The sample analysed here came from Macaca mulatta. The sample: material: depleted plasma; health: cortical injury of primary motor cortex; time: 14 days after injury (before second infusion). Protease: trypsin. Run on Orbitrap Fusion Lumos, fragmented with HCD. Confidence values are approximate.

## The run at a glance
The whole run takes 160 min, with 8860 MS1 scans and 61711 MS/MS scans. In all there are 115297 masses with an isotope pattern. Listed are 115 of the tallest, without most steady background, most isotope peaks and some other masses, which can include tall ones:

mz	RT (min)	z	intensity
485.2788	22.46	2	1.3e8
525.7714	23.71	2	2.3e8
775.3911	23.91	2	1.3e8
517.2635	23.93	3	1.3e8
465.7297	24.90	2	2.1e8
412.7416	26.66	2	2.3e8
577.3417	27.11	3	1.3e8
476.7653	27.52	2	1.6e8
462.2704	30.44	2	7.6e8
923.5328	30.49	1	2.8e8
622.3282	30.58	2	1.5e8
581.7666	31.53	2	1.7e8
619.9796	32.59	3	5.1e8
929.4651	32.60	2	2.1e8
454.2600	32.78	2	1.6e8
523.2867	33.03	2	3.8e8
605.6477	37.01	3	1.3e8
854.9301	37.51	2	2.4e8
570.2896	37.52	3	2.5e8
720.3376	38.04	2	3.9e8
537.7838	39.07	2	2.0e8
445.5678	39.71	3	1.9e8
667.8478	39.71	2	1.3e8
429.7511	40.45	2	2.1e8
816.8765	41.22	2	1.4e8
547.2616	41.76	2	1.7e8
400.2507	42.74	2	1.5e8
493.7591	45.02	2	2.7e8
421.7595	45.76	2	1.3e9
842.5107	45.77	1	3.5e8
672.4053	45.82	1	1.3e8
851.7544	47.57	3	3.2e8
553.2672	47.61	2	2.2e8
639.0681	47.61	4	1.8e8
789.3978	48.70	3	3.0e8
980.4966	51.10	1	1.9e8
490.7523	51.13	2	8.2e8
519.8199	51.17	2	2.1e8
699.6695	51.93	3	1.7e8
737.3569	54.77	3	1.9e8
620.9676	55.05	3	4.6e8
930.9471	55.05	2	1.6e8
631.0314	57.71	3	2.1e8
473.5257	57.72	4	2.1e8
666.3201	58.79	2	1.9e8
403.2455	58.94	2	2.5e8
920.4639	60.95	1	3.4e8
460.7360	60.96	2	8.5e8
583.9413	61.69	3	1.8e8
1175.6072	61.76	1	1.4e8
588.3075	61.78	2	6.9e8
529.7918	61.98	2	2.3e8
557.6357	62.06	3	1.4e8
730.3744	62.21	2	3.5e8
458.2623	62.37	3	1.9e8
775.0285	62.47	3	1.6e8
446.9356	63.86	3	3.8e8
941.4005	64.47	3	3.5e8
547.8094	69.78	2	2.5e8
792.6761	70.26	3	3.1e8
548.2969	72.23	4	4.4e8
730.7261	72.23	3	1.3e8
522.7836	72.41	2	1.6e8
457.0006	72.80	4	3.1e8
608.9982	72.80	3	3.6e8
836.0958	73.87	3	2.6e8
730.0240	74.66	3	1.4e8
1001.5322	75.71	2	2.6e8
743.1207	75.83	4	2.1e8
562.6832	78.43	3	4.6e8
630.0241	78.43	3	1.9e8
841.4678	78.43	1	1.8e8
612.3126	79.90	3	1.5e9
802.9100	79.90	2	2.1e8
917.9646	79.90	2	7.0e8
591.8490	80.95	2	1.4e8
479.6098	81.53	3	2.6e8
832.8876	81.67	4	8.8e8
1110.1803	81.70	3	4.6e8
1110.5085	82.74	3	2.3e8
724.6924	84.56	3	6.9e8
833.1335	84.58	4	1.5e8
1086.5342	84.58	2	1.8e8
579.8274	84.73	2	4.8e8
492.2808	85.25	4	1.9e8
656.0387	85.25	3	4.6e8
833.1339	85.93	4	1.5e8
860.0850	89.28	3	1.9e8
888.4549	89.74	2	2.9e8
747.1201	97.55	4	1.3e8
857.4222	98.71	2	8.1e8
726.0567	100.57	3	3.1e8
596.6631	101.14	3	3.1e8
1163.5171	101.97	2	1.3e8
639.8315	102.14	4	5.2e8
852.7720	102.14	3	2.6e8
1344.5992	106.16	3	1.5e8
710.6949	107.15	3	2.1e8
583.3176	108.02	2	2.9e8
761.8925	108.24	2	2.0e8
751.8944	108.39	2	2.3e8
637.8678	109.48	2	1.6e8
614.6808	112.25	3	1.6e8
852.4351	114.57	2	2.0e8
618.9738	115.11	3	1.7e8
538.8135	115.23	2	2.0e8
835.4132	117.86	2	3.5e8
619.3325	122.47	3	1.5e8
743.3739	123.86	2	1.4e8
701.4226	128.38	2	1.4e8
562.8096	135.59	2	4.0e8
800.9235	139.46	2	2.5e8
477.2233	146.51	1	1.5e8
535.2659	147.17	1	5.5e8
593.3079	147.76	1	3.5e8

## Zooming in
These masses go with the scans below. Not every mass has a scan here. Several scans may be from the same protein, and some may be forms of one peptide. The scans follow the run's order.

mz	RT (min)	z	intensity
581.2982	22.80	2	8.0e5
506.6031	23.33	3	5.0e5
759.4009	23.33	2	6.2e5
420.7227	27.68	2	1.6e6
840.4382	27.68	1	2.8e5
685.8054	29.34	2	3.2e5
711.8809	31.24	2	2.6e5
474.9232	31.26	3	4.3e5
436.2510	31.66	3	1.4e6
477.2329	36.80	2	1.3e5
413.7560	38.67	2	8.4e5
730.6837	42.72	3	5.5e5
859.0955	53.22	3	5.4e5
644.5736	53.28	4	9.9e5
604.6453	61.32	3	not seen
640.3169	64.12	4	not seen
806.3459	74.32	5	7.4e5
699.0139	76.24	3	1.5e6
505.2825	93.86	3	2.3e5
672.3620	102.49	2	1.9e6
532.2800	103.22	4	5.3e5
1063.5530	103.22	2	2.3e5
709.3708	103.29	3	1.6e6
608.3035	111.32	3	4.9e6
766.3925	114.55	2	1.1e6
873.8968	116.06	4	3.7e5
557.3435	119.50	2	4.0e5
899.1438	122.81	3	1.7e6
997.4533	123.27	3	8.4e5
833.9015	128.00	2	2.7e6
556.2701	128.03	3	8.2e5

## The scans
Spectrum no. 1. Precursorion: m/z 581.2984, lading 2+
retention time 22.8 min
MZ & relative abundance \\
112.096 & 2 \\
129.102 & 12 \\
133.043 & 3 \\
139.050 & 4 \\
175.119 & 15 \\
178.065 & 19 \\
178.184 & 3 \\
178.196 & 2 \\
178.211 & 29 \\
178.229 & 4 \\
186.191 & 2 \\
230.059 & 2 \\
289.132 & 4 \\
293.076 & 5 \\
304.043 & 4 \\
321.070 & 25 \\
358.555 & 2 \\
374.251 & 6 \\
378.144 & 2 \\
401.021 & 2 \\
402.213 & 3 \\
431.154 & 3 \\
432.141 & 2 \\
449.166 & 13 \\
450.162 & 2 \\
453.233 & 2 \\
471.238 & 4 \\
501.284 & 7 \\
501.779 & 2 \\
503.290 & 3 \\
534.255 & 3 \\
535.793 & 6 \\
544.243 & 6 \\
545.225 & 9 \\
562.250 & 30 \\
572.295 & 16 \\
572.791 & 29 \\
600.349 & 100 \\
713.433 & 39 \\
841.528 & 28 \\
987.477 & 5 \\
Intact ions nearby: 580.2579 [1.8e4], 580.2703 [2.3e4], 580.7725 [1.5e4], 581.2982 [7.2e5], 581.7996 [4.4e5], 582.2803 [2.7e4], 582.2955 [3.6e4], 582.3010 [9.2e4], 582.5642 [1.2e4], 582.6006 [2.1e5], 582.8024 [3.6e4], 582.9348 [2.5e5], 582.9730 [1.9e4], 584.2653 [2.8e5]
Peak identities:
600.35,y(5)+
713.43,y(6)+
562.25,b(4)+
572.79,p-NH3++
841.53,y(7)+
321.07,b(2)+
572.30,p-H2O++
175.12,y(1)+
449.17,b(3)+
545.23,b(4)-NH3+
501.28,y(8)++
374.25,y(3)+
544.24,b(4)-H2O+
293.08,a(2)+
987.48,b(8)+
289.13,C(+57.02)K internal
431.15,b(3)-H2O+
133.04,a(1)+
534.26,a(4)+
432.14,b(3)-NH3+
Candidate sequences:
  C(+57.02)C(+57.02)KLPEAKR - almost certain
From: Albumin (ALB, Q28522)

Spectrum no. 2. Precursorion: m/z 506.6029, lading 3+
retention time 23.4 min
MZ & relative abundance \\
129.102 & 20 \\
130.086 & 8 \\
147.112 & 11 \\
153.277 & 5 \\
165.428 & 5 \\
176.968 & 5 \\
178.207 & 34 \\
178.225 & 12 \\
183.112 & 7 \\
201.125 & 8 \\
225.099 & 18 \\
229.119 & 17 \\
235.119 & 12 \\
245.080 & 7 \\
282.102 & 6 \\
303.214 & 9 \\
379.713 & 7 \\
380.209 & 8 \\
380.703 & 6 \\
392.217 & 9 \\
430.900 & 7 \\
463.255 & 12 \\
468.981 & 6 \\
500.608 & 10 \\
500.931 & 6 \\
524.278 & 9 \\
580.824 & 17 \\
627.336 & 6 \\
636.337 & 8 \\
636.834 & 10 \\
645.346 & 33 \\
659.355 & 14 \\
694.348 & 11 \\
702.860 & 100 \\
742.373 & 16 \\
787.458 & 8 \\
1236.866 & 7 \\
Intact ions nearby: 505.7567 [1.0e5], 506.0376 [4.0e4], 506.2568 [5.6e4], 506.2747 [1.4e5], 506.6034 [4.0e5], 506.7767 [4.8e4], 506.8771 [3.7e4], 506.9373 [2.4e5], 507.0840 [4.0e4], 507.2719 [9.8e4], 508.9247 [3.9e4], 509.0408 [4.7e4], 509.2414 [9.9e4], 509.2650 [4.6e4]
Peak identities:
702.86,y(13)++
645.35,y(12)++
129.10,y(1)-H2O+
580.82,y(11)++
229.12,b(2)+
742.37,b(6)+
463.26,y(5)+
147.11,y(1)+
694.35,y(13)-NH3++
500.61,p-H2O+++
636.83,y(12)-NH3++
524.28,y(10)++
392.22,y(4)+
130.09,y(1)-NH3+
636.34,y(12)-H2O++
201.13,a(2)+
380.21,y(8)-NH3++
379.71,y(8)-H2O++
500.93,p-NH3+++
627.34,b(5)+
Candidate sequences:
  LDELRDQGKASSAK - almost certain
From: a variant or close relative of Albumin (ALB, Q28522)

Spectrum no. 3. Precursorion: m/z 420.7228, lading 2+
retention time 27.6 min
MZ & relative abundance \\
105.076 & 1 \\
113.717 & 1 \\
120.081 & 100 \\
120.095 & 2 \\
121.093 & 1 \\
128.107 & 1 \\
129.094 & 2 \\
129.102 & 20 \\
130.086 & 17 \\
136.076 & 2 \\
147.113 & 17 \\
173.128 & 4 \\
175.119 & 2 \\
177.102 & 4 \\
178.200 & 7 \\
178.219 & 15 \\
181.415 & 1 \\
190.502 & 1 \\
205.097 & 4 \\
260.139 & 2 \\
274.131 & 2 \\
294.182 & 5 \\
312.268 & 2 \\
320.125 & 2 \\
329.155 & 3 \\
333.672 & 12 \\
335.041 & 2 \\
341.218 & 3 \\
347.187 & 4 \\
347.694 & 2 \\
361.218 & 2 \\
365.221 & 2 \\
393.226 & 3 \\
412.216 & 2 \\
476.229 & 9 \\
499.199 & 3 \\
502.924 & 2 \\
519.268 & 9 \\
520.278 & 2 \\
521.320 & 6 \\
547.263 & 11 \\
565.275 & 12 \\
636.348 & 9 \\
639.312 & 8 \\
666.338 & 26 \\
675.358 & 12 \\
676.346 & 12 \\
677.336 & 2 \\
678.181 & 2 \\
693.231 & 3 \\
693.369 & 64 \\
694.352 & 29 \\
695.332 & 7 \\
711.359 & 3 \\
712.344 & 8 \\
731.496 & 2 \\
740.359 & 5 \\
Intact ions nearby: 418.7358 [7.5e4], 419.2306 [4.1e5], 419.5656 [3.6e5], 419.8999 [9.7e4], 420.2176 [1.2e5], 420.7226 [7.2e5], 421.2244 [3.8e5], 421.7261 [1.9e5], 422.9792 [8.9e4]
Peak identities:
120.08,Imm-F
693.37,y(6)+
129.10,y(1)-H2O+
147.11,y(1)+
130.09,y(1)-NH3+
676.35,y(6)-NH3+
675.36,y(6)-H2O+
547.26,b(5)+
476.23,b(4)+
636.35,y(5)+
519.27,a(5)+
521.32,y(4)+
294.18,y(2)+
177.10,a(2)+
205.10,b(2)+
347.19,y(6)++
329.16,GDR internal
320.13,b(3)+
365.22,y(3)+
Candidate sequences:
  FGDRAFK - almost certain
From: Albumin (ALB, Q28522)

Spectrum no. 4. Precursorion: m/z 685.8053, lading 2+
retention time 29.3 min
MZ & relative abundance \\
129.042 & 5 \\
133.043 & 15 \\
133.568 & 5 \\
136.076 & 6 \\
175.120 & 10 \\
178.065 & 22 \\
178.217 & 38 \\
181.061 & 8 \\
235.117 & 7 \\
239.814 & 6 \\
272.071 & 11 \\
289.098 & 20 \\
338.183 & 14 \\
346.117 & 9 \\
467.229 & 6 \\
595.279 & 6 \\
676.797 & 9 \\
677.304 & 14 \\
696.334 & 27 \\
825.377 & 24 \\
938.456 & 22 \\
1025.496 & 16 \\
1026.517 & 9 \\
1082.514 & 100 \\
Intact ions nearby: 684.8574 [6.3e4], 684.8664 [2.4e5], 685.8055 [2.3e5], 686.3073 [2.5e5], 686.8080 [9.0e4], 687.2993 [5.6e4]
Peak identities:
1082.51,y(9)+
696.33,y(5)+
825.38,y(6)+
938.46,y(7)+
289.10,b(2)+
1025.50,y(8)+
133.04,a(1)+
677.30,p-NH3++
338.18,y(2)+
272.07,b(2)-NH3+
175.12,y(1)+
676.80,p-H2O++
346.12,b(3)+
467.23,y(3)+
595.28,y(4)+
136.08,Imm-Y
Candidate sequences:
  C(+57.02)QGSLETQEYR - almost certain
From: Leukocyte immunoglobulin like receptor A3 (LILRA4, F7H3I2)

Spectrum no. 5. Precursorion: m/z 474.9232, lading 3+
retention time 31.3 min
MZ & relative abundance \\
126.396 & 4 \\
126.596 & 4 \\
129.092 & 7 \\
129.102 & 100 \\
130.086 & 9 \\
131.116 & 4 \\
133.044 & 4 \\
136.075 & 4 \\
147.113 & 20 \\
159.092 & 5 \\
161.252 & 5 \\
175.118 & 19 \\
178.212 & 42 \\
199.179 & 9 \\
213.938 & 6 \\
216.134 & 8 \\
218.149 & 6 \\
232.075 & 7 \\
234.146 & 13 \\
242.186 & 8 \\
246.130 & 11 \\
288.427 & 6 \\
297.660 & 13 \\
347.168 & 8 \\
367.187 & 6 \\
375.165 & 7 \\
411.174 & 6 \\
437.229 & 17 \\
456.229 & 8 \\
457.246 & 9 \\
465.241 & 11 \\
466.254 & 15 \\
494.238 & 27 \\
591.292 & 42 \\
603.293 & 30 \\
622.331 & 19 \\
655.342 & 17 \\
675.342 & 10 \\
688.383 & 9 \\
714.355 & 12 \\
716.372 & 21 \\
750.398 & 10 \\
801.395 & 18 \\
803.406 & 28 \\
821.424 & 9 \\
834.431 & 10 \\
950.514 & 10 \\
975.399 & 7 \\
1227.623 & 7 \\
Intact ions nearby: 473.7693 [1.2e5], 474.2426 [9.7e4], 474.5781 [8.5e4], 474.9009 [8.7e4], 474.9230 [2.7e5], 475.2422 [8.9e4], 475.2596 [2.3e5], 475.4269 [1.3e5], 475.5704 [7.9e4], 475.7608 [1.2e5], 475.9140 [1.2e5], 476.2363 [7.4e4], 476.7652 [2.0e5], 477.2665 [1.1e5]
Peak identities:
591.29,y(10)++
494.24,y(4)+
175.12,y(1)+
622.33,y(5)+
437.23,y(11)+++
655.34,y(11)++
950.51,y(8)+
750.40,y(6)+
242.19,b(2)+
456.23,b(4)-NH3+
347.17,y(3)+
367.19,y(6)-NH3++
133.04,Imm-C(cam)
Candidate sequences:
  LKC(+57.02)ASLQKFGDR - almost certain
From: Albumin (ALB, Q28522)

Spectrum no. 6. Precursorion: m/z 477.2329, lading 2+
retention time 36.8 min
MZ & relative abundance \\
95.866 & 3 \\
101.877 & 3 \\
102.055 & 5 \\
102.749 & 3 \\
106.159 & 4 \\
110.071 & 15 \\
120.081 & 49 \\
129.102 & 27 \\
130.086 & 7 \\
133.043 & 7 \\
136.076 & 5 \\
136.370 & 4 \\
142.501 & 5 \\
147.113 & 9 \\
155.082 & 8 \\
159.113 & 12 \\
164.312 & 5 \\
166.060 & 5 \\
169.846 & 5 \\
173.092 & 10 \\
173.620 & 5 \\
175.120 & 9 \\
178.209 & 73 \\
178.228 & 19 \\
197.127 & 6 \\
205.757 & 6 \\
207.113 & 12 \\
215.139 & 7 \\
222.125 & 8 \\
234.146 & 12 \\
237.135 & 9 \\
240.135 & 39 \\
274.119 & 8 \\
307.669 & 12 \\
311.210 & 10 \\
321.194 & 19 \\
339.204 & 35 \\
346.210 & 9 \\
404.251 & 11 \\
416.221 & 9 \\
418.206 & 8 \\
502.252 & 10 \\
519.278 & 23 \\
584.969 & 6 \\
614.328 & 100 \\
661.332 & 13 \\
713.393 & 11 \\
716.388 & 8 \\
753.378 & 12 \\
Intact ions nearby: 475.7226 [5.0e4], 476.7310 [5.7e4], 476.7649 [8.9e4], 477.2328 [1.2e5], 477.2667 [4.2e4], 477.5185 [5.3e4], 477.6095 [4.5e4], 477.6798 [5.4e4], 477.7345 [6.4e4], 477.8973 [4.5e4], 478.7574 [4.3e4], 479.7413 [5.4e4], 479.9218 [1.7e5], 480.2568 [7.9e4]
Peak identities:
120.08,Imm-F
129.10,y(1)-H2O+
519.28,y(5)+
234.15,y(2)+
753.38,y(7)+
404.25,y(4)+
502.25,y(5)-NH3+
173.09,a(2)+
147.11,y(1)+
130.09,y(1)-NH3+
102.06,a(1)+
Candidate sequences:
  EASFDGISK - highly likely
From: Xaa-Pro dipeptidase (PEPD, A0A1D5RII3)

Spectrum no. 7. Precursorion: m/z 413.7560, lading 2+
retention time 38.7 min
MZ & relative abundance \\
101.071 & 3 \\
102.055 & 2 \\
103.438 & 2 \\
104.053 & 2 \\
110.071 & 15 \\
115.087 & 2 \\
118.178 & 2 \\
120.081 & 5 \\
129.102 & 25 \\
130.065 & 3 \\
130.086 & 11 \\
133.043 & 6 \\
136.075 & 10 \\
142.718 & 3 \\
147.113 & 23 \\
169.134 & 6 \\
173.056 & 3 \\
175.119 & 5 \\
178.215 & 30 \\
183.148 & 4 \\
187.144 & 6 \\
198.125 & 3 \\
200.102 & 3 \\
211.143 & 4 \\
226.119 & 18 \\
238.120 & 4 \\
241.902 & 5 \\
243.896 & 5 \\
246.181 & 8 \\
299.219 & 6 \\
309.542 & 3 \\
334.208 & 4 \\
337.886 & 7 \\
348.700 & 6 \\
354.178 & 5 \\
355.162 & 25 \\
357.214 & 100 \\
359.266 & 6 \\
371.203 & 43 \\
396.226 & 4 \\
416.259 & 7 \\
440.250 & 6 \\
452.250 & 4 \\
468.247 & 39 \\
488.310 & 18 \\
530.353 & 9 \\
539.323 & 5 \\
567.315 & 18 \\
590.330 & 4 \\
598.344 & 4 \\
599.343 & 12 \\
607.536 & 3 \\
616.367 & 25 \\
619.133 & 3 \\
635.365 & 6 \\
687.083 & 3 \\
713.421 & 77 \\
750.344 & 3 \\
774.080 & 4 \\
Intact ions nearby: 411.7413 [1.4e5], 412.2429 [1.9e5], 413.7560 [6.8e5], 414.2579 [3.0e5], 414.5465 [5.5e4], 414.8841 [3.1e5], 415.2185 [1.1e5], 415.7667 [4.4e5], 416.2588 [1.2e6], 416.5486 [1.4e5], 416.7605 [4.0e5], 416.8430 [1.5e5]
Peak identities:
357.21,y(6)++
713.42,y(6)+
468.25,b(4)+
129.10,y(1)-H2O+
616.37,y(5)+
355.16,PQE internal
147.11,y(1)+
226.12,PQ internal
488.31,y(4)+
567.32,PQELV internal
599.34,y(5)-NH3+
130.09,y(1)-NH3+
246.18,y(2)+
440.25,a(4)+
348.70,y(6)-NH3++
359.27,y(3)+
211.14,b(2)+
183.15,a(2)+
101.07,Imm-Q
198.13,PQ-CO internal
102.06,Imm-E
Candidate sequences:
  IPQELVK - almost certain
From: Leukocyte immunoglobulin like receptor A3 (LILRA4, F7H3I2)

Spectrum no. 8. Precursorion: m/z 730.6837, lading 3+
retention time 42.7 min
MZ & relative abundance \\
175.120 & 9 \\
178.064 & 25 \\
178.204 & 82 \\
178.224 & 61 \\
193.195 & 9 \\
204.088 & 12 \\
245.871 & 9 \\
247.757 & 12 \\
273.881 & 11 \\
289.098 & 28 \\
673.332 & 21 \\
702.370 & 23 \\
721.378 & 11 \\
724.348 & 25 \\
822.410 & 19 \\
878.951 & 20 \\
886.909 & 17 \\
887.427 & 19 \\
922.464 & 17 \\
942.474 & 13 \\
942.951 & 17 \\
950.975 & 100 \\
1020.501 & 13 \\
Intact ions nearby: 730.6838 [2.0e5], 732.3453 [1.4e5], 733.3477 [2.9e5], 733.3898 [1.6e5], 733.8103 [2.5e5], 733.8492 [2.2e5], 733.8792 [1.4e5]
Peak identities:
950.98,y(15)++
289.10,b(2)+
878.95,y(13)++
822.41,y(12)++
922.46,y(14)++
942.47,y(15)-NH3++
Candidate sequences:
  C(+57.02)QGSLETQEYRLYREEK with an M+1 precursor - highly likely
From: Leukocyte immunoglobulin like receptor A3 (LILRA4, F7H3I2)

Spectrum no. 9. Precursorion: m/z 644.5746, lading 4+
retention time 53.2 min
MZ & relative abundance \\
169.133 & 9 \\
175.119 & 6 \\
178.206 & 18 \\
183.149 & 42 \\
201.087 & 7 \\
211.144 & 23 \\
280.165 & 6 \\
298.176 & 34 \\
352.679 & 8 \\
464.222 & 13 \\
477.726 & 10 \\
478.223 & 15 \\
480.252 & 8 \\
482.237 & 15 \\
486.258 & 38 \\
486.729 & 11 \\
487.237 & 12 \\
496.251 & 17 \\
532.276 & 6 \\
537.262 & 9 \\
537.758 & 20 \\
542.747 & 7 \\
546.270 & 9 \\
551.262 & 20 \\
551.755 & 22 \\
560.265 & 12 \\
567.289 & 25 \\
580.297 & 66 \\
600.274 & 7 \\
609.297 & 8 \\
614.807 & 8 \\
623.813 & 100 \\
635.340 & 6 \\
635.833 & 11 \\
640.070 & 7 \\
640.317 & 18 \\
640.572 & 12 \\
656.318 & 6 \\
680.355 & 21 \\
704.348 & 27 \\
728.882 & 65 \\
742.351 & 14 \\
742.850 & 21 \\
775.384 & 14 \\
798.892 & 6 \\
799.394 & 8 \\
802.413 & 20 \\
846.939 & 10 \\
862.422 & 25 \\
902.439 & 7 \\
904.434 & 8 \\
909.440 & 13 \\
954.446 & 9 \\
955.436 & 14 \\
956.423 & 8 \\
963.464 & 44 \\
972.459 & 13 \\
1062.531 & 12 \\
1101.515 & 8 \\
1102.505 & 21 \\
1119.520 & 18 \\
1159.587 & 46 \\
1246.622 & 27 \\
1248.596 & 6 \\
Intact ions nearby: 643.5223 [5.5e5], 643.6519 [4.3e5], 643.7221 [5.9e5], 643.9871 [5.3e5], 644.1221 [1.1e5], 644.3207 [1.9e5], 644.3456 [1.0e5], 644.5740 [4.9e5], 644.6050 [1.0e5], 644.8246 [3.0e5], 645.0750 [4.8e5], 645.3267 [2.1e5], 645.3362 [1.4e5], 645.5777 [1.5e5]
Peak identities:
623.81,y(12)++
580.30,y(11)++
728.88,y(14)++
1159.59,y(11)+
963.46,y(9)+
183.15,PI-CO internal
486.26,y(14)+++
298.18,PIS internal
704.35,y(6)+
1246.62,y(12)+
567.29,y(5)+
862.42,y(8)+
211.14,PI internal
551.76,b(9)-NH3++
1102.51,b(9)-NH3+
680.36,y(13)++
551.26,b(9)-H2O++
802.41,y(15)++
640.32,p-NH3++++
1119.52,b(9)+
496.25,y(4)+
478.22,b(8)-NH3++
482.24,y(9)++
955.44,b(8)-NH3+
775.38,y(7)+
464.22,b(4)-NH3+
972.46,b(8)+
640.57,p-NH3++++ 13C
1062.53,y(10)+
560.27,b(9)++
486.73,b(8)++
477.73,b(8)-H2O++
954.45,b(8)-H2O+
614.81,y(12)-H2O++
1101.52,b(9)-H2O+
352.68,y(6)++
201.09,AE internal
640.07,p-H2O++++
600.27,b(10)-NH3++
280.17,PIS-H2O internal
175.12,y(1)+
Candidate sequences:
  QSHKYQAEFPISPVTSAHAGTYR - almost certain
From: Leukocyte immunoglobulin like receptor A3 (LILRA4, F7H3I2)

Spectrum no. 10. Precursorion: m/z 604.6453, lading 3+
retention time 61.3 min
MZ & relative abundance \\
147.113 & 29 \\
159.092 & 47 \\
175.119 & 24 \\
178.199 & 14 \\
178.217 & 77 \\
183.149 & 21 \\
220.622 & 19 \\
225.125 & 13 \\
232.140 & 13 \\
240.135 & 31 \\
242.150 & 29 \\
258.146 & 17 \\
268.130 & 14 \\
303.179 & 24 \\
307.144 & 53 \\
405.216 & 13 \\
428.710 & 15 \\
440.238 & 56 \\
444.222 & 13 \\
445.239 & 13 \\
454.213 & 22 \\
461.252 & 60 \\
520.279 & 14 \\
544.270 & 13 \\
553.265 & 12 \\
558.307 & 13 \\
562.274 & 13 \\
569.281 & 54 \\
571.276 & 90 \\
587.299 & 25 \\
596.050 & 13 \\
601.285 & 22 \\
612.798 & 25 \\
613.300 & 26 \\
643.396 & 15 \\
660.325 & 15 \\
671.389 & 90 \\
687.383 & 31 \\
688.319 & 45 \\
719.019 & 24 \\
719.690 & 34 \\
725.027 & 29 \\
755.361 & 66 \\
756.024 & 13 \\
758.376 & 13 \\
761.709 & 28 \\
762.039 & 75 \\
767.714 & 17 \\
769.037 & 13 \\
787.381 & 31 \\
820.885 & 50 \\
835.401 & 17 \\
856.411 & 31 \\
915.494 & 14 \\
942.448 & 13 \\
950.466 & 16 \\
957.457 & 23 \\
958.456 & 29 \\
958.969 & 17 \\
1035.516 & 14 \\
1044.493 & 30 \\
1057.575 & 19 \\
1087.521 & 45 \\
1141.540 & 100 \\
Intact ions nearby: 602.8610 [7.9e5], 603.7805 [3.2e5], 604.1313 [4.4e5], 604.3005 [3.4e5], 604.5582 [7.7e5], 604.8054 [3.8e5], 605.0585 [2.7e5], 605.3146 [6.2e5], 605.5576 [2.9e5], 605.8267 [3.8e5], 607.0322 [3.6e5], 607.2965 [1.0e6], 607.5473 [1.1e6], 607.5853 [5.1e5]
Peak identities:
1141.54,y(10)+
671.39,b(6)+
571.28,y(10)++
755.36,y(6)+
461.25,b(4)+
440.24,y(4)+
569.28,y(5)+
159.09,Imm-W
856.41,y(7)+
1044.49,y(9)+
175.12,y(1)+
303.18,y(3)+
957.46,y(8)+
220.62,y(4)++
1057.58,b(10)+
428.71,y(7)++
643.40,a(6)+
520.28,b(10)-H2O++
232.14,y(2)+
444.22,b(4)-NH3+
558.31,b(5)+
562.27,y(10)-H2O++
Candidate sequences:
  KGQFPIPSTTWEHAGR - almost certain
From: Leukocyte immunoglobulin like receptor A3 (LILRA4, F7H3I2)

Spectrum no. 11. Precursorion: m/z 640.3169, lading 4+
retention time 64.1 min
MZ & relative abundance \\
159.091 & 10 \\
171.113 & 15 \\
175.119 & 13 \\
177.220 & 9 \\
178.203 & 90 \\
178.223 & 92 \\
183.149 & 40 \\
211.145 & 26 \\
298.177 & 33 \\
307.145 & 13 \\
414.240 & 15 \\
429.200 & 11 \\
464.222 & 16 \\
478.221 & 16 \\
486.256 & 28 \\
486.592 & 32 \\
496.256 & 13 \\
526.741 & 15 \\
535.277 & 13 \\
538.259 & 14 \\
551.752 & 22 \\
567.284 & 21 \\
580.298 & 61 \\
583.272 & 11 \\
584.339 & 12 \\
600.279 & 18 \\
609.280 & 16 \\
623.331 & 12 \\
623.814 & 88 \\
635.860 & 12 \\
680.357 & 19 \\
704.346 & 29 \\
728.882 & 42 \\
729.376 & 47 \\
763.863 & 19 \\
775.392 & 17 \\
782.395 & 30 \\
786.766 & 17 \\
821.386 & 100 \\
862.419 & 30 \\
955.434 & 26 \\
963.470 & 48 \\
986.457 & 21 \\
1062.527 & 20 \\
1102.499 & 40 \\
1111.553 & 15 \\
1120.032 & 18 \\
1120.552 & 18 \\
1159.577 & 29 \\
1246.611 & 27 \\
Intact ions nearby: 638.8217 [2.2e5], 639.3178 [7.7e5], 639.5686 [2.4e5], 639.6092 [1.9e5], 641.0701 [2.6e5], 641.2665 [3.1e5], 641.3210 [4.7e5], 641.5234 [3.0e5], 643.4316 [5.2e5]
Relative to scan 9, the neutral mass is about 17.03 Da lighter. The peaks in common include that scan's y(10)+, y(11)+, y(11)++, y(12)+, y(12)++, y(13)++, y(14)++ and y(14)+++. Shifted by that mass, divided by the ion's charge: scan 9's b(8)+ to 955.43, b(8)++ to 478.22, b(9)+ to 1102.50, b(9)++ to 551.75.
Peak identities:
623.81,y(12)++
580.30,y(11)++
963.47,y(9)+
728.88,y(14)++
183.15,PI-CO internal
1102.50,b(9)+
298.18,PIS internal
486.59,y(14)+++ 13C
862.42,y(8)+
1159.58,y(11)+
704.35,y(6)+
486.26,y(14)+++
1246.61,y(12)+
211.15,PI internal
955.43,b(8)+
551.75,b(9)++
567.28,y(5)+
1062.53,y(10)+
680.36,y(13)++
600.28,b(10)++
775.39,y(7)+
478.22,b(8)++
609.28,b(5)-H2O+
464.22,b(4)+
496.26,y(4)+
175.12,y(1)+
535.28,y(15)+++
Candidate sequences:
  (-17.03)-QSHKYQAEFPISPVTSAHAGTYR - almost certain
From: Leukocyte immunoglobulin like receptor A3 (LILRA4, F7H3I2)

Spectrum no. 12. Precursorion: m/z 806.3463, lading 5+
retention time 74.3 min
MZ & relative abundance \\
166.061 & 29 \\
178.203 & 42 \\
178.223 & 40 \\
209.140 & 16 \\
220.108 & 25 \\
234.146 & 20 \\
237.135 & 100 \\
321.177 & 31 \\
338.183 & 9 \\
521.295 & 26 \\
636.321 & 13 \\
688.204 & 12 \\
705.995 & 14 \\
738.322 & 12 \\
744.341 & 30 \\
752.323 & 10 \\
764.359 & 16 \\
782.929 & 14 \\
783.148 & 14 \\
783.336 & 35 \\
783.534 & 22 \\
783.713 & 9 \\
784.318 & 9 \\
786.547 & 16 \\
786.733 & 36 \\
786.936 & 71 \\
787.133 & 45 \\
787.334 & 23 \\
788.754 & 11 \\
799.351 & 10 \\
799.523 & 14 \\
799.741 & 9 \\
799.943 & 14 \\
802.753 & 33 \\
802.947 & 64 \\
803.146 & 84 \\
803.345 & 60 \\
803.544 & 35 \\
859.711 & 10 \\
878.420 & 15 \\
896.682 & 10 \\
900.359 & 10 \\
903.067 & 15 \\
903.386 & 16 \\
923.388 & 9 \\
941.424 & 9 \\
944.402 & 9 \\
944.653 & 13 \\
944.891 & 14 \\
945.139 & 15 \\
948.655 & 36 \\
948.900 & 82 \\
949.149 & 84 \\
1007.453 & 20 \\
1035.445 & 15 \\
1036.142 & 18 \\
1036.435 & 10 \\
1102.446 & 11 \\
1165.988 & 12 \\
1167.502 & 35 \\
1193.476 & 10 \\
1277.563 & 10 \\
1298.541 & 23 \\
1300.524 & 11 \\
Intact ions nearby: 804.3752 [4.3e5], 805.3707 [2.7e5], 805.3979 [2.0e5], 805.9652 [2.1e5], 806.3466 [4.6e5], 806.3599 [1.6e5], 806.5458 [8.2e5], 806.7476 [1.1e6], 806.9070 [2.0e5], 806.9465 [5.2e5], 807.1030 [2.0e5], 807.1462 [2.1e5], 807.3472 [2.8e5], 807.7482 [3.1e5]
Peak identities:
237.14,b(2)+
803.15,p-NH3^5 13C
802.95,p-NH3^5
803.35,p-NH3^5 13C2
1167.50,y(10)+
803.54,p-NH3^5 13C3
802.75,p-H2O^5
321.18,y(3)+
744.34,y(19)+++
521.30,y(5)+
1298.54,y(11)+
234.15,y(2)+
1007.45,y(9)+
209.14,a(2)+
1035.45,y(27)+++
878.42,y(8)+
706.00,y(18)+++
636.32,y(6)+
859.71,y(22)+++
338.18,b(3)+
Candidate sequences:
  VHTEC(+57.02)C(+57.02)HGDLLEC(+57.02)ADDRADLAKYMC(+57.02)ENQDSISSK - highly likely
From: Albumin (ALB, Q28522)

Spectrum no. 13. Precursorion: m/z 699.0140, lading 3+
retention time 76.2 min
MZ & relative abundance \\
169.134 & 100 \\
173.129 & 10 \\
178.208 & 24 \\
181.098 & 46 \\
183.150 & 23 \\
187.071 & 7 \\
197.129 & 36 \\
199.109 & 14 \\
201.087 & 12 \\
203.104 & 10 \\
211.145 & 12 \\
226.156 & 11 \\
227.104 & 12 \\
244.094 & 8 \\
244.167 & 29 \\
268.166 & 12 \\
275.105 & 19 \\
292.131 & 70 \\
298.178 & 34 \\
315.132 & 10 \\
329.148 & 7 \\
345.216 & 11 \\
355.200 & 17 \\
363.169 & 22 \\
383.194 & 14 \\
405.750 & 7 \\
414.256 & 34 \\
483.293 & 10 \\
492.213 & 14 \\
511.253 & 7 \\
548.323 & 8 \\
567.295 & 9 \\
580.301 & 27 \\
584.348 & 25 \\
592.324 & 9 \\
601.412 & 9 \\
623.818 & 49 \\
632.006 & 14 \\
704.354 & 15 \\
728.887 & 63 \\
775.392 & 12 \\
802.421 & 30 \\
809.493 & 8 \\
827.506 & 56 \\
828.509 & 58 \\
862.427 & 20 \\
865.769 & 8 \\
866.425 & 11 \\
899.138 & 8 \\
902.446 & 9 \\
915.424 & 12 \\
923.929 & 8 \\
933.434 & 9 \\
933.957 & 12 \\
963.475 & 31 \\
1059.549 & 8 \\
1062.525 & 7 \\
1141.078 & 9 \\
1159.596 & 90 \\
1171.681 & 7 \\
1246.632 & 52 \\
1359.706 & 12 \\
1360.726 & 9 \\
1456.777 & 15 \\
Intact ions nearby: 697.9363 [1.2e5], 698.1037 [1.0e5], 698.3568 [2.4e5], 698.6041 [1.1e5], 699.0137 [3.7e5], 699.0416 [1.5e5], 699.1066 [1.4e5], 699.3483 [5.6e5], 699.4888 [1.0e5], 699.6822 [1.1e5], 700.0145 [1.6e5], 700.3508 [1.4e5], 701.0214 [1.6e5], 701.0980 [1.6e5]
Against scan 9, this peptide measures about 480.25 Da lighter. Shared peaks include scan 9's y(8)+, y(9)+, y(11)+, y(11)++, y(12)+, y(12)++, y(14)++ and y(15)++. Shifted by that mass: scan 9's b(8)+ to 492.21 (b(4)+ here).
Peak identities:
169.13,PV-CO internal
1159.60,y(11)+
292.13,b(2)+
728.89,y(14)++
1246.63,y(12)+
623.82,y(12)++
197.13,PV internal
298.18,PIS internal
963.48,y(9)+
802.42,y(15)++
580.30,y(11)++
183.15,PI-CO internal
363.17,b(3)+
862.43,y(8)+
275.11,b(2)-NH3+
704.35,y(6)+
1456.78,y(14)+
492.21,b(4)+
211.15,PI internal
1359.71,y(13)+
775.39,y(7)+
201.09,AE internal
567.30,y(5)+
329.15,QAE internal
Candidate sequences:
  YQAEFPISPVTSAHAGTYR - almost certain
From: Leukocyte immunoglobulin like receptor A3 (LILRA4, F7H3I2)

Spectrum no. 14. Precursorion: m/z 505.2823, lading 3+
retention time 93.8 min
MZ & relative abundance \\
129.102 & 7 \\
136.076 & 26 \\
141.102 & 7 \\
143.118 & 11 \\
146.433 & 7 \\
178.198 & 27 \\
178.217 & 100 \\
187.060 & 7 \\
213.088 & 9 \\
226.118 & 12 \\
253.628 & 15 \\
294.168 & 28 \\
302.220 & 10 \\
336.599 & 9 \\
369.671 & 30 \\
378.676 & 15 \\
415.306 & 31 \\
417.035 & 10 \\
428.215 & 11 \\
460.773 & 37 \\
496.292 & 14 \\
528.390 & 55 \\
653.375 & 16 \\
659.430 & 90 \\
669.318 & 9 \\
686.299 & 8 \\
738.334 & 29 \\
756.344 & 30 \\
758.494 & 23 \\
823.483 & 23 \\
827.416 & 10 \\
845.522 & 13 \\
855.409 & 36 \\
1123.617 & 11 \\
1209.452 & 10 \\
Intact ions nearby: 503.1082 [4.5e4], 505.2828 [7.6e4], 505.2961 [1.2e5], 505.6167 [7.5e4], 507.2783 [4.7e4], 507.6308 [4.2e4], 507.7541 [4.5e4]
Peak identities:
659.43,y(5)+
528.39,y(4)+
855.41,b(7)+
415.31,y(3)+
369.67,b(6)-H2O++
756.34,b(6)+
738.33,b(6)-H2O+
294.17,b(2)+
136.08,Imm-Y
758.49,y(6)+
253.63,b(4)++
378.68,b(6)++
496.29,y(8)-NH3++
845.52,y(7)+
1123.62,y(9)+
428.22,b(7)++
302.22,y(2)+
827.42,a(7)+
213.09,PD internal
669.32,b(5)+
Candidate sequences:
  RHPDYSVMLLLR(+14.02) - highly likely
From: Albumin (ALB, Q28522)

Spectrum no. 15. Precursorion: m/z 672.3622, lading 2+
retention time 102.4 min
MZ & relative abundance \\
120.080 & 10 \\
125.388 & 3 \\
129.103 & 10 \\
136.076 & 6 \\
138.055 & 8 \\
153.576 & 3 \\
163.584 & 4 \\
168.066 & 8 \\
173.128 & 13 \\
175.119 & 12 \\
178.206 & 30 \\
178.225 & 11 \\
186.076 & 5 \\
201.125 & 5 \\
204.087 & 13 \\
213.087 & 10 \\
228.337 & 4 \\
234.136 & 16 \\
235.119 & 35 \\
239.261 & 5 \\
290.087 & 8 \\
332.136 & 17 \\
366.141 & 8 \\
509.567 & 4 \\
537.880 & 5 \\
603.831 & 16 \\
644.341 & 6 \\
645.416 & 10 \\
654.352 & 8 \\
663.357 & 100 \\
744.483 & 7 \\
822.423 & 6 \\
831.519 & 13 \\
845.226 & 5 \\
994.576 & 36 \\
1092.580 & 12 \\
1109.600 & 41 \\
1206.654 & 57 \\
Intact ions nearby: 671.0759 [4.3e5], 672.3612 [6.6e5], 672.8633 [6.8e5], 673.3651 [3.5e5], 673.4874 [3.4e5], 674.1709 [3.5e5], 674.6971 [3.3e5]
Peak identities:
663.36,p-H2O++
1206.65,y(10)+
1109.60,y(9)+
994.58,y(8)+
235.12,b(2)+
332.14,b(3)-H2O+
603.83,y(10)++
831.52,y(7)+
1092.58,y(9)-NH3+
175.12,y(1)+
213.09,PD internal
645.42,y(5)+
744.48,y(6)+
136.08,Imm-Y
Candidate sequences:
  HPDYSVMLLLR - almost certain
From: Albumin (ALB, Q28522)

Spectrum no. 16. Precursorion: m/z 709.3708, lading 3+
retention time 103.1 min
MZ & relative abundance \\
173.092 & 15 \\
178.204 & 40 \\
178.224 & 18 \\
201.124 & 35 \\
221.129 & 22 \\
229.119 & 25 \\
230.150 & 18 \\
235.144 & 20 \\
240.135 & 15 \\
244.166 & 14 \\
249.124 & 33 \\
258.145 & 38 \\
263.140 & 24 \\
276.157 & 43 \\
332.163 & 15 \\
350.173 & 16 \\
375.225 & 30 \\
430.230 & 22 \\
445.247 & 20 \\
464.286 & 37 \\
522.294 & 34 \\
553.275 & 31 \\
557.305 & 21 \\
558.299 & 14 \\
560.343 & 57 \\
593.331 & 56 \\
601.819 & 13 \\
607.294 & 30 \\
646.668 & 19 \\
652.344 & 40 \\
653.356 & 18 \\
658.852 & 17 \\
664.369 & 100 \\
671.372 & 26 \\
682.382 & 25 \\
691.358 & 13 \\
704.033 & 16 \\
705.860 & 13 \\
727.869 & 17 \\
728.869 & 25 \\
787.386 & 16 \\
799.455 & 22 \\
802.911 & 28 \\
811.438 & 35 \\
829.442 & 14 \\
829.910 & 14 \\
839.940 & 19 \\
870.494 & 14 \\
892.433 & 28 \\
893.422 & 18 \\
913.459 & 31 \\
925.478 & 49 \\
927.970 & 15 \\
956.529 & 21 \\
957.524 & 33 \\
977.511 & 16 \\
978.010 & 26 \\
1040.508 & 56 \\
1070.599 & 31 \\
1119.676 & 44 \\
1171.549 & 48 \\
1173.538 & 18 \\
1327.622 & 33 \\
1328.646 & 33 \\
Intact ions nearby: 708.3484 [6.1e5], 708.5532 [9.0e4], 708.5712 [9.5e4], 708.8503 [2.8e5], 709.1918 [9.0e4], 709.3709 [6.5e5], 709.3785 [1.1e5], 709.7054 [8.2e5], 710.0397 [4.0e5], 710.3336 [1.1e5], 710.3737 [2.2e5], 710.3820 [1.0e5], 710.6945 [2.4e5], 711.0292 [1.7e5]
Peak identities:
664.37,y(6)+
1040.51,y(9)+
593.33,y(5)+
925.48,y(8)+
1171.55,y(10)+
276.16,y(2)+
258.15,y(2)-H2O+
811.44,y(7)+
201.12,VE-CO internal
522.29,y(4)+
913.46,y(16)++
375.23,y(3)+
802.91,b(15)++
671.37,b(6)+
978.01,y(17)++ 13C
229.12,VE internal
430.23,b(4)+
839.94,y(15)-H2O++
653.36,b(6)-H2O+
230.15,TK internal
977.51,y(17)++
173.09,b(2)+
Candidate sequences:
  ATKEQLKGVMDNFAAFVEK - almost certain
From: Albumin (ALB, Q28522)

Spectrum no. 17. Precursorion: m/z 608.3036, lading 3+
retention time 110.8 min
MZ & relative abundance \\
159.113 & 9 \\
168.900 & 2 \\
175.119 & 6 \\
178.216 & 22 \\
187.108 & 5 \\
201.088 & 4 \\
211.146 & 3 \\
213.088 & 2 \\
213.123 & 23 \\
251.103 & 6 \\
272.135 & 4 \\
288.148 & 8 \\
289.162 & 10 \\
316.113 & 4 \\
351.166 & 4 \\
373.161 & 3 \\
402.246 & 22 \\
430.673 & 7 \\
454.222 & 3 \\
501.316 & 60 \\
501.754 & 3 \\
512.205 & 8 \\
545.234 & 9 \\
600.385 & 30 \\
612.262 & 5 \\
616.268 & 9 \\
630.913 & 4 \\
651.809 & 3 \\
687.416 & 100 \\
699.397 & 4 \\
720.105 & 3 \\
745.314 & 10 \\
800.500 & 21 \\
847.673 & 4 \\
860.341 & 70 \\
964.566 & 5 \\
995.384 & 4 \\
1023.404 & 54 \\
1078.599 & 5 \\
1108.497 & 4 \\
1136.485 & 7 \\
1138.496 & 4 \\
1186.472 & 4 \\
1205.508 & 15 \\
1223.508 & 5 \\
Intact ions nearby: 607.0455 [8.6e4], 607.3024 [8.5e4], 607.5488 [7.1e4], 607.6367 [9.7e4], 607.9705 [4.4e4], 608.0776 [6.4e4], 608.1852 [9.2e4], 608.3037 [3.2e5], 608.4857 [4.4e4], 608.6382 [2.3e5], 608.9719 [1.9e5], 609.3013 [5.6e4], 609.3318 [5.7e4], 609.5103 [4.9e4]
Peak identities:
687.42,y(6)+
860.34,b(7)+
501.32,y(4)+
1023.40,b(8)+
600.39,y(5)+
402.25,y(3)+
800.50,y(7)+
1205.51,b(10)-H2O+
289.16,y(2)+
745.31,b(6)+
545.23,b(4)+
616.27,b(5)+
159.11,SV-CO internal
512.21,b(8)++
288.15,b(2)+
1136.49,b(9)+
430.67,b(7)++
175.12,y(1)+
187.11,SV internal
612.26,b(10)++
1223.51,b(10)+
1078.60,y(9)+
201.09,AE internal
1108.50,a(9)+
272.14,y(2)-NH3+
316.11,AED internal
373.16,b(6)++
Candidate sequences:
  RMPC(+57.02)AEDYLSVVLNR - almost certain
From: Albumin (ALB, Q28522)

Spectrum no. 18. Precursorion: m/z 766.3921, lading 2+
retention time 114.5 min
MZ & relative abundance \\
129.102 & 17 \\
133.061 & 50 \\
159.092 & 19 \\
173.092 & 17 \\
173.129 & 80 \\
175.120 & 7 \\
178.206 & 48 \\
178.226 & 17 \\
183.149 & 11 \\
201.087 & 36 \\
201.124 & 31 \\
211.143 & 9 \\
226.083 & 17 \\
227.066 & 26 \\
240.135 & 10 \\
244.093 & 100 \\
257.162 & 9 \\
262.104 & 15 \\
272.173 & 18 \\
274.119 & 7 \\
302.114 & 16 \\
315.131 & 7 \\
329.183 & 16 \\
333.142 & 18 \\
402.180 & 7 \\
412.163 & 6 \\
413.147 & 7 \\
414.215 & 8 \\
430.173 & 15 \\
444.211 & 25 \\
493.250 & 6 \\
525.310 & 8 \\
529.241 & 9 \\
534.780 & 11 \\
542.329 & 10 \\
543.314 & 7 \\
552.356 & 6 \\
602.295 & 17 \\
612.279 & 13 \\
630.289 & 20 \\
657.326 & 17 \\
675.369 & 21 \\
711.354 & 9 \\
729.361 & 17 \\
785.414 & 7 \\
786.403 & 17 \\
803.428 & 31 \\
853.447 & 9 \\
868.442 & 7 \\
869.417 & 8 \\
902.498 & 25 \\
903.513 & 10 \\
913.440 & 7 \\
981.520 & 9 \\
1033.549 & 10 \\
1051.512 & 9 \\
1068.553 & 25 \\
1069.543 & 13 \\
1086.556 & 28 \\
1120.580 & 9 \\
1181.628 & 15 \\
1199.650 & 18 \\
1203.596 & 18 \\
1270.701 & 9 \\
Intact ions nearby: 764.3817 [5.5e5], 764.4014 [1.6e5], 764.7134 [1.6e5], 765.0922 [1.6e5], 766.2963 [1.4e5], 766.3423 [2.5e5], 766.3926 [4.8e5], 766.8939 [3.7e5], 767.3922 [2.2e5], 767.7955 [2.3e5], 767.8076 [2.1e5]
Peak identities: none made
Candidate sequences: unassigned

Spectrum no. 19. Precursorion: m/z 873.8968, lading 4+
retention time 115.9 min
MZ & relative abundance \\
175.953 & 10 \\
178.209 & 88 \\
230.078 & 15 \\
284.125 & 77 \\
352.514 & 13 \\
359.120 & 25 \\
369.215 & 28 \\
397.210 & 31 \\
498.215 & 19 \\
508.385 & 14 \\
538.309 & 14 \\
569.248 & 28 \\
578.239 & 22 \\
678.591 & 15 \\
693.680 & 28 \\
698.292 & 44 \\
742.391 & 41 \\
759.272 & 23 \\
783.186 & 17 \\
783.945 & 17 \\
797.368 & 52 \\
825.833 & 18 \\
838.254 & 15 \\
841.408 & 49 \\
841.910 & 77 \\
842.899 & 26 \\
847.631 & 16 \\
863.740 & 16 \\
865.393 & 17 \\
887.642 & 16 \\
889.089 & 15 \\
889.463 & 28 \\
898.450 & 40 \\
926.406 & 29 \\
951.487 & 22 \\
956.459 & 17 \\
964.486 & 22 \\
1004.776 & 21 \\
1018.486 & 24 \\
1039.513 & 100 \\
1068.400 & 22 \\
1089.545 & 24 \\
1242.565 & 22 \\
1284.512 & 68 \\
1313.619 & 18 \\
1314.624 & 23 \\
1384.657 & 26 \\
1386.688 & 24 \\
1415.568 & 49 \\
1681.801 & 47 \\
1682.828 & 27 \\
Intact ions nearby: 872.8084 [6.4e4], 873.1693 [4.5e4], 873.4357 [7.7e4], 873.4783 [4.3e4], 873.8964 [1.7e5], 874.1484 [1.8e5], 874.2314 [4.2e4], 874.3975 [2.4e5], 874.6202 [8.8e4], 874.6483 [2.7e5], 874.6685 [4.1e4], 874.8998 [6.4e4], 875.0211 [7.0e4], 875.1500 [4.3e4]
Peak identities:
1039.51,y(19)++
841.91,y(15)++ 13C
284.13,PAD internal
1284.51,b(11)+
797.37,b(7)+
1415.57,b(12)+
841.41,y(15)++
1681.80,y(15)+
698.29,b(6)+
397.21,PADL internal
926.41,b(8)+
369.22,PSLA internal
569.25,b(5)+
1384.66,y(12)+
359.12,END internal
1314.62,y(11)+ 13C
578.24,b(10)++
1242.57,y(10)+
964.49,y(8)+
498.22,b(4)+
1313.62,y(11)+
865.39,y(7)+
Candidate sequences:
  SHC(+57.02)LAEVENDEMPADLPSLAADYVESKDVC(+57.02)K - highly likely
From: Albumin (ALB, Q28522)

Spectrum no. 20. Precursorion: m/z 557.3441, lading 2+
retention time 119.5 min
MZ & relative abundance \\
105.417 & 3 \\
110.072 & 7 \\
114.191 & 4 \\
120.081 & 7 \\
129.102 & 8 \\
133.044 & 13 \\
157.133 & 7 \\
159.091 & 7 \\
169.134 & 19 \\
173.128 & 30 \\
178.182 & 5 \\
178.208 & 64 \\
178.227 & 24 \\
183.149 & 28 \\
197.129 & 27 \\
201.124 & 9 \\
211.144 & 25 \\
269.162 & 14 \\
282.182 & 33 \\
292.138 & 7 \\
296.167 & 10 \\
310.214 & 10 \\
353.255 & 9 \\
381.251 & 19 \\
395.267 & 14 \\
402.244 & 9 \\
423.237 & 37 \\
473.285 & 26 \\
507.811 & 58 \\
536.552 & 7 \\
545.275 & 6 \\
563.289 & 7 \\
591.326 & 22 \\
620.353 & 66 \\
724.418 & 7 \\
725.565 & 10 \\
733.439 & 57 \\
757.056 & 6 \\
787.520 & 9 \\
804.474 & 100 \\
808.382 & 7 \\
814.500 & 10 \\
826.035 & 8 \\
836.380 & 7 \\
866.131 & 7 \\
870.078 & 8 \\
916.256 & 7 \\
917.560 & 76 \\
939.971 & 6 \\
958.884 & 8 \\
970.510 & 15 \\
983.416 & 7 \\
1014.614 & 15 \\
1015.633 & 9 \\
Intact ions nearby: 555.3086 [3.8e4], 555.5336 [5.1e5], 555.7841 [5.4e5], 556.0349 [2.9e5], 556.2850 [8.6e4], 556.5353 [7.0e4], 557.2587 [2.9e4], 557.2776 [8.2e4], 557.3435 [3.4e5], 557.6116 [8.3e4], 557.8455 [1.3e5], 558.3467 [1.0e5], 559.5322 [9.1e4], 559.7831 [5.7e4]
Peak identities:
804.47,y(7)+
917.56,y(8)+
620.35,y(5)+
507.81,y(9)++
733.44,y(6)+
282.18,PLA internal
183.15,PL-CO internal
197.13,b(2)+
473.29,y(4)+
211.14,PL internal
169.13,a(2)+
381.25,b(4)+
1014.61,y(9)+
395.27,PLAL internal
310.21,b(3)+
353.26,a(4)+
402.24,y(3)+
120.08,Imm-F
Candidate sequences:
  VPLALFALNR - almost certain
From: Xaa-Pro dipeptidase (PEPD, A0A1D5RII3)

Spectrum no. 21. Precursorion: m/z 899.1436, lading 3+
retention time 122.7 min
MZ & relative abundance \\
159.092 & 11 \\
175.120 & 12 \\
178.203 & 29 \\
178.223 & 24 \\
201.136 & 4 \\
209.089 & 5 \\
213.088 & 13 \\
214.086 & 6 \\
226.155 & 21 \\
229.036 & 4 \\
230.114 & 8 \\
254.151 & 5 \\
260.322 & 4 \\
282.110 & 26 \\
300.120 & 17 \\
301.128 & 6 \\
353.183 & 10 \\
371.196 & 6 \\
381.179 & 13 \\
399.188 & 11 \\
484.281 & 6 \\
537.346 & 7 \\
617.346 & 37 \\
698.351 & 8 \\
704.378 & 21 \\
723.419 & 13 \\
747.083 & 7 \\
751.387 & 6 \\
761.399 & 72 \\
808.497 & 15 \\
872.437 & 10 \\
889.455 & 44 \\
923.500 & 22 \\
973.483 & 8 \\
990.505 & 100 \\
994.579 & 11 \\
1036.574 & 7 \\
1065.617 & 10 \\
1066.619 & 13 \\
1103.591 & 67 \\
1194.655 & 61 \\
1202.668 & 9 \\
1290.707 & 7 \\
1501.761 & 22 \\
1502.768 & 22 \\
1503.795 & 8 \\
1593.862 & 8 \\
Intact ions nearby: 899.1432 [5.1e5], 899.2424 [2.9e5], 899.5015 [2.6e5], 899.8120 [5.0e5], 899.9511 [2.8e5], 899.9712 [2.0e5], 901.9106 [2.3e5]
Peak identities:
990.51,y(9)+
761.40,y(7)+
1103.59,y(10)+
1194.66,b(11)+
889.46,y(8)+
617.35,y(5)+
282.11,PDS-H2O internal
1502.77,y(14)+ 13C
1501.76,y(14)+
704.38,y(6)+
226.16,PK internal
300.12,PDS internal
808.50,b(8)+
723.42,PKPTLW internal
1066.62,b(10)+ 13C
213.09,PD internal
175.12,y(1)+
159.09,Imm-W
994.58,b(9)+
399.19,PDSV internal
1065.62,b(10)+
872.44,y(8)-NH3+
1202.67,y(11)+
230.11,TQ internal
973.48,y(9)-NH3+
698.35,PTLWAE internal
751.39,y(14)++
254.15,b(3)-H2O+
Candidate sequences:
  GTLPKPTLWAEPDSVITQGSPMTLR - almost certain
From: Leukocyte immunoglobulin like receptor A3 (LILRA4, F7H3I2)

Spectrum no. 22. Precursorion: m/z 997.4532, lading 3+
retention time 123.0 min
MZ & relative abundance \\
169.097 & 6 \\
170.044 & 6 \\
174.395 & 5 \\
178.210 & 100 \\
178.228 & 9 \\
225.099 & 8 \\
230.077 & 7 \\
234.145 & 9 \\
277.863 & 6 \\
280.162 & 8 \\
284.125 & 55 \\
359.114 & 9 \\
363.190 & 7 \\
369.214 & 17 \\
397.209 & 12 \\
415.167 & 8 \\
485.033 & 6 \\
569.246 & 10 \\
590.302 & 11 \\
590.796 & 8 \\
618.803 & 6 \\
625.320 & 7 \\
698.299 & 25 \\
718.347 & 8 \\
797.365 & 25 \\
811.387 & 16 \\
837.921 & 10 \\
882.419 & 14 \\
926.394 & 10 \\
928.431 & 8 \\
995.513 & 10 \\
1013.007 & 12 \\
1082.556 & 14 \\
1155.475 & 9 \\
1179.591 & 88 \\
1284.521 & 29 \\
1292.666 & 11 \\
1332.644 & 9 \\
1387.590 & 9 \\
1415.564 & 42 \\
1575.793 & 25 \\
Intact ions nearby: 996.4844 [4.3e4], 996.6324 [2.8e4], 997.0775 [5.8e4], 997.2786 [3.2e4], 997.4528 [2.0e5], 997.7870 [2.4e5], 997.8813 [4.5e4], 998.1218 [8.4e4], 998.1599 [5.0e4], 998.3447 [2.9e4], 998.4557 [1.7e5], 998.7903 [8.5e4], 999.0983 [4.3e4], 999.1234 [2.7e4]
Relative to scan 19, the neutral mass is about 502.22 Da lighter. Recurring here: that scan's b(5)+, b(6)+, b(7)+, b(8)+, b(11)+ and b(12)+. Shifted by that mass, divided by the ion's charge: that scan's y(11)+ to 811.39 (y(7)+ here), y(12)+ to 882.42 (y(8)+ here), y(15)+ to 1179.59 (y(11)+ here), y(15)++ to 590.30 (y(11)++ here).
Peak identities:
1179.59,y(11)+
284.13,PAD internal
1415.56,b(12)+
1284.52,b(11)+
797.37,b(7)+
698.30,b(6)+
1575.79,y(15)+
369.21,PSLA internal
811.39,y(7)+
882.42,y(8)+
1082.56,y(10)+
397.21,PADL internal
1292.67,y(12)+
590.30,y(11)++
995.51,y(9)+
569.25,b(5)+
926.39,b(8)+
234.15,y(2)+
1155.48,b(10)+
225.10,b(2)+
415.17,MPAD internal
363.19,y(3)+
625.32,y(5)+
230.08,ND internal
169.10,PA internal
Candidate sequences:
  SHC(+57.02)LAEVENDEMPADLPSLAADYVESK - almost certain
From: Albumin (ALB, Q28522)

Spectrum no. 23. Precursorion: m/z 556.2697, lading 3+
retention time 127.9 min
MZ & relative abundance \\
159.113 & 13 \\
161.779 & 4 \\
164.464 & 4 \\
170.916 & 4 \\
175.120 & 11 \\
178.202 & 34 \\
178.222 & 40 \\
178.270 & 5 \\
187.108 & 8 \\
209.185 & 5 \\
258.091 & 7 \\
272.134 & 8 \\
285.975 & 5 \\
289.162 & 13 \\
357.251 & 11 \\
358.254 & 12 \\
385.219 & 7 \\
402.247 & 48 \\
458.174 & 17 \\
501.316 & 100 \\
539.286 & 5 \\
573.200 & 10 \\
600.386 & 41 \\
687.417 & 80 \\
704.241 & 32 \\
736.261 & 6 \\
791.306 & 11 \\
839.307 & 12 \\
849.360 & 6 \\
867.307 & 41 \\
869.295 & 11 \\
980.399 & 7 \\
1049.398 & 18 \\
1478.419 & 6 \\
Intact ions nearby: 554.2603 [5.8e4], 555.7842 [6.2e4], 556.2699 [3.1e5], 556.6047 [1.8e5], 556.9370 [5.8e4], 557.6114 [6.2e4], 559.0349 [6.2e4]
Relative to scan 17, the neutral mass is about 156.10 Da lighter. Shared peaks include that scan's y(1)+, y(2)+, y(3)+, y(4)+, y(5)+ and y(6)+. Moved by the same mass: scan 17's b(7)+ to 704.24 (b(6)+ here), b(8)+ to 867.31 (b(7)+ here), b(9)+ to 980.40 (b(8)+ here).
Peak identities:
501.32,y(4)+
687.42,y(6)+
402.25,y(3)+
867.31,b(7)+
600.39,y(5)+
704.24,b(6)+
458.17,PC(+57.02)AE internal
289.16,y(2)+
159.11,SV-CO internal
839.31,a(7)+
175.12,y(1)+
573.20,PC(+57.02)AED internal
272.13,y(2)-NH3+
187.11,SV internal
385.22,y(3)-NH3+
980.40,b(8)+
258.09,PC(+57.02) internal
736.26,PC(+57.02)AEDY internal
Candidate sequences:
  MPC(+57.02)AEDYLSVVLNR - almost certain
From: Albumin (ALB, Q28522)

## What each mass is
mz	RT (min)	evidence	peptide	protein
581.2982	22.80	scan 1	C(+57.02)C(+57.02)KLPEAKR	ALB
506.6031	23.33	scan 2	LDELRDQGKASSAK	a variant or close relative of ALB
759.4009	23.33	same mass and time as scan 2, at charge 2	LDELRDQGKASSAK	a variant or close relative of ALB
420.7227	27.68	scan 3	FGDRAFK	ALB
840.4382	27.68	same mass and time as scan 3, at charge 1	FGDRAFK	ALB
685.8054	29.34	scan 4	C(+57.02)QGSLETQEYR	LILRA4
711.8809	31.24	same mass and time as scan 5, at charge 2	LKC(+57.02)ASLQKFGDR	ALB
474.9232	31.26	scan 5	LKC(+57.02)ASLQKFGDR	ALB
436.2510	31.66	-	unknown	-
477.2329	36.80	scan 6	EASFDGISK	PEPD
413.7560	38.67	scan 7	IPQELVK	LILRA4
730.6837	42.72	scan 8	C(+57.02)QGSLETQEYRLYREEK with an M+1 precursor	LILRA4
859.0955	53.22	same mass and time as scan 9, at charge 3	QSHKYQAEFPISPVTSAHAGTYR	LILRA4
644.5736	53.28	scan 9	QSHKYQAEFPISPVTSAHAGTYR	LILRA4
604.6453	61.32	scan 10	KGQFPIPSTTWEHAGR	LILRA4
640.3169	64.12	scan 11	(-17.03)-QSHKYQAEFPISPVTSAHAGTYR	LILRA4
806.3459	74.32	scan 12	VHTEC(+57.02)C(+57.02)HGDLLEC(+57.02)ADDRADLAKYMC(+57.02)ENQDSISSK	ALB
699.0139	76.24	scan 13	YQAEFPISPVTSAHAGTYR	LILRA4
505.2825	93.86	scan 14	RHPDYSVMLLLR(+14.02)	ALB
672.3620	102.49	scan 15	HPDYSVMLLLR	ALB
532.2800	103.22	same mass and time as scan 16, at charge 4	ATKEQLKGVMDNFAAFVEK	ALB
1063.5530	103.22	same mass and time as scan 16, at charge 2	ATKEQLKGVMDNFAAFVEK	ALB
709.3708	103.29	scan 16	ATKEQLKGVMDNFAAFVEK	ALB
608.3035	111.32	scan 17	RMPC(+57.02)AEDYLSVVLNR	ALB
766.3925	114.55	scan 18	unknown	-
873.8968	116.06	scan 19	SHC(+57.02)LAEVENDEMPADLPSLAADYVESKDVC(+57.02)K	ALB
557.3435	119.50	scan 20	VPLALFALNR	PEPD
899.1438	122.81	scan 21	GTLPKPTLWAEPDSVITQGSPMTLR	LILRA4
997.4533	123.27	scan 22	SHC(+57.02)LAEVENDEMPADLPSLAADYVESK	ALB
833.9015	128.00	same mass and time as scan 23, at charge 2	MPC(+57.02)AEDYLSVVLNR	ALB
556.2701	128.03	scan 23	MPC(+57.02)AEDYLSVVLNR	ALB

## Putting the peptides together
- Scans 1, 2, 3, 5, 12, 14, 15, 16, 17, 19, 22 and 23: 12 peptides of Albumin (ALB, Q28522) or of its close relatives.
- Scans 4, 7, 8, 9, 10, 11, 13 and 21: 7 peptides of Leukocyte immunoglobulin like receptor A3 (LILRA4, F7H3I2). These scans cover residues 24-65, 73-95 and 374-396 of its 439 residues.
- Scans 6 and 20: 2 peptides of Xaa-Pro dipeptidase (PEPD, A0A1D5RII3). These scans cover residues 32-41 and 174-182 of its 507 residues.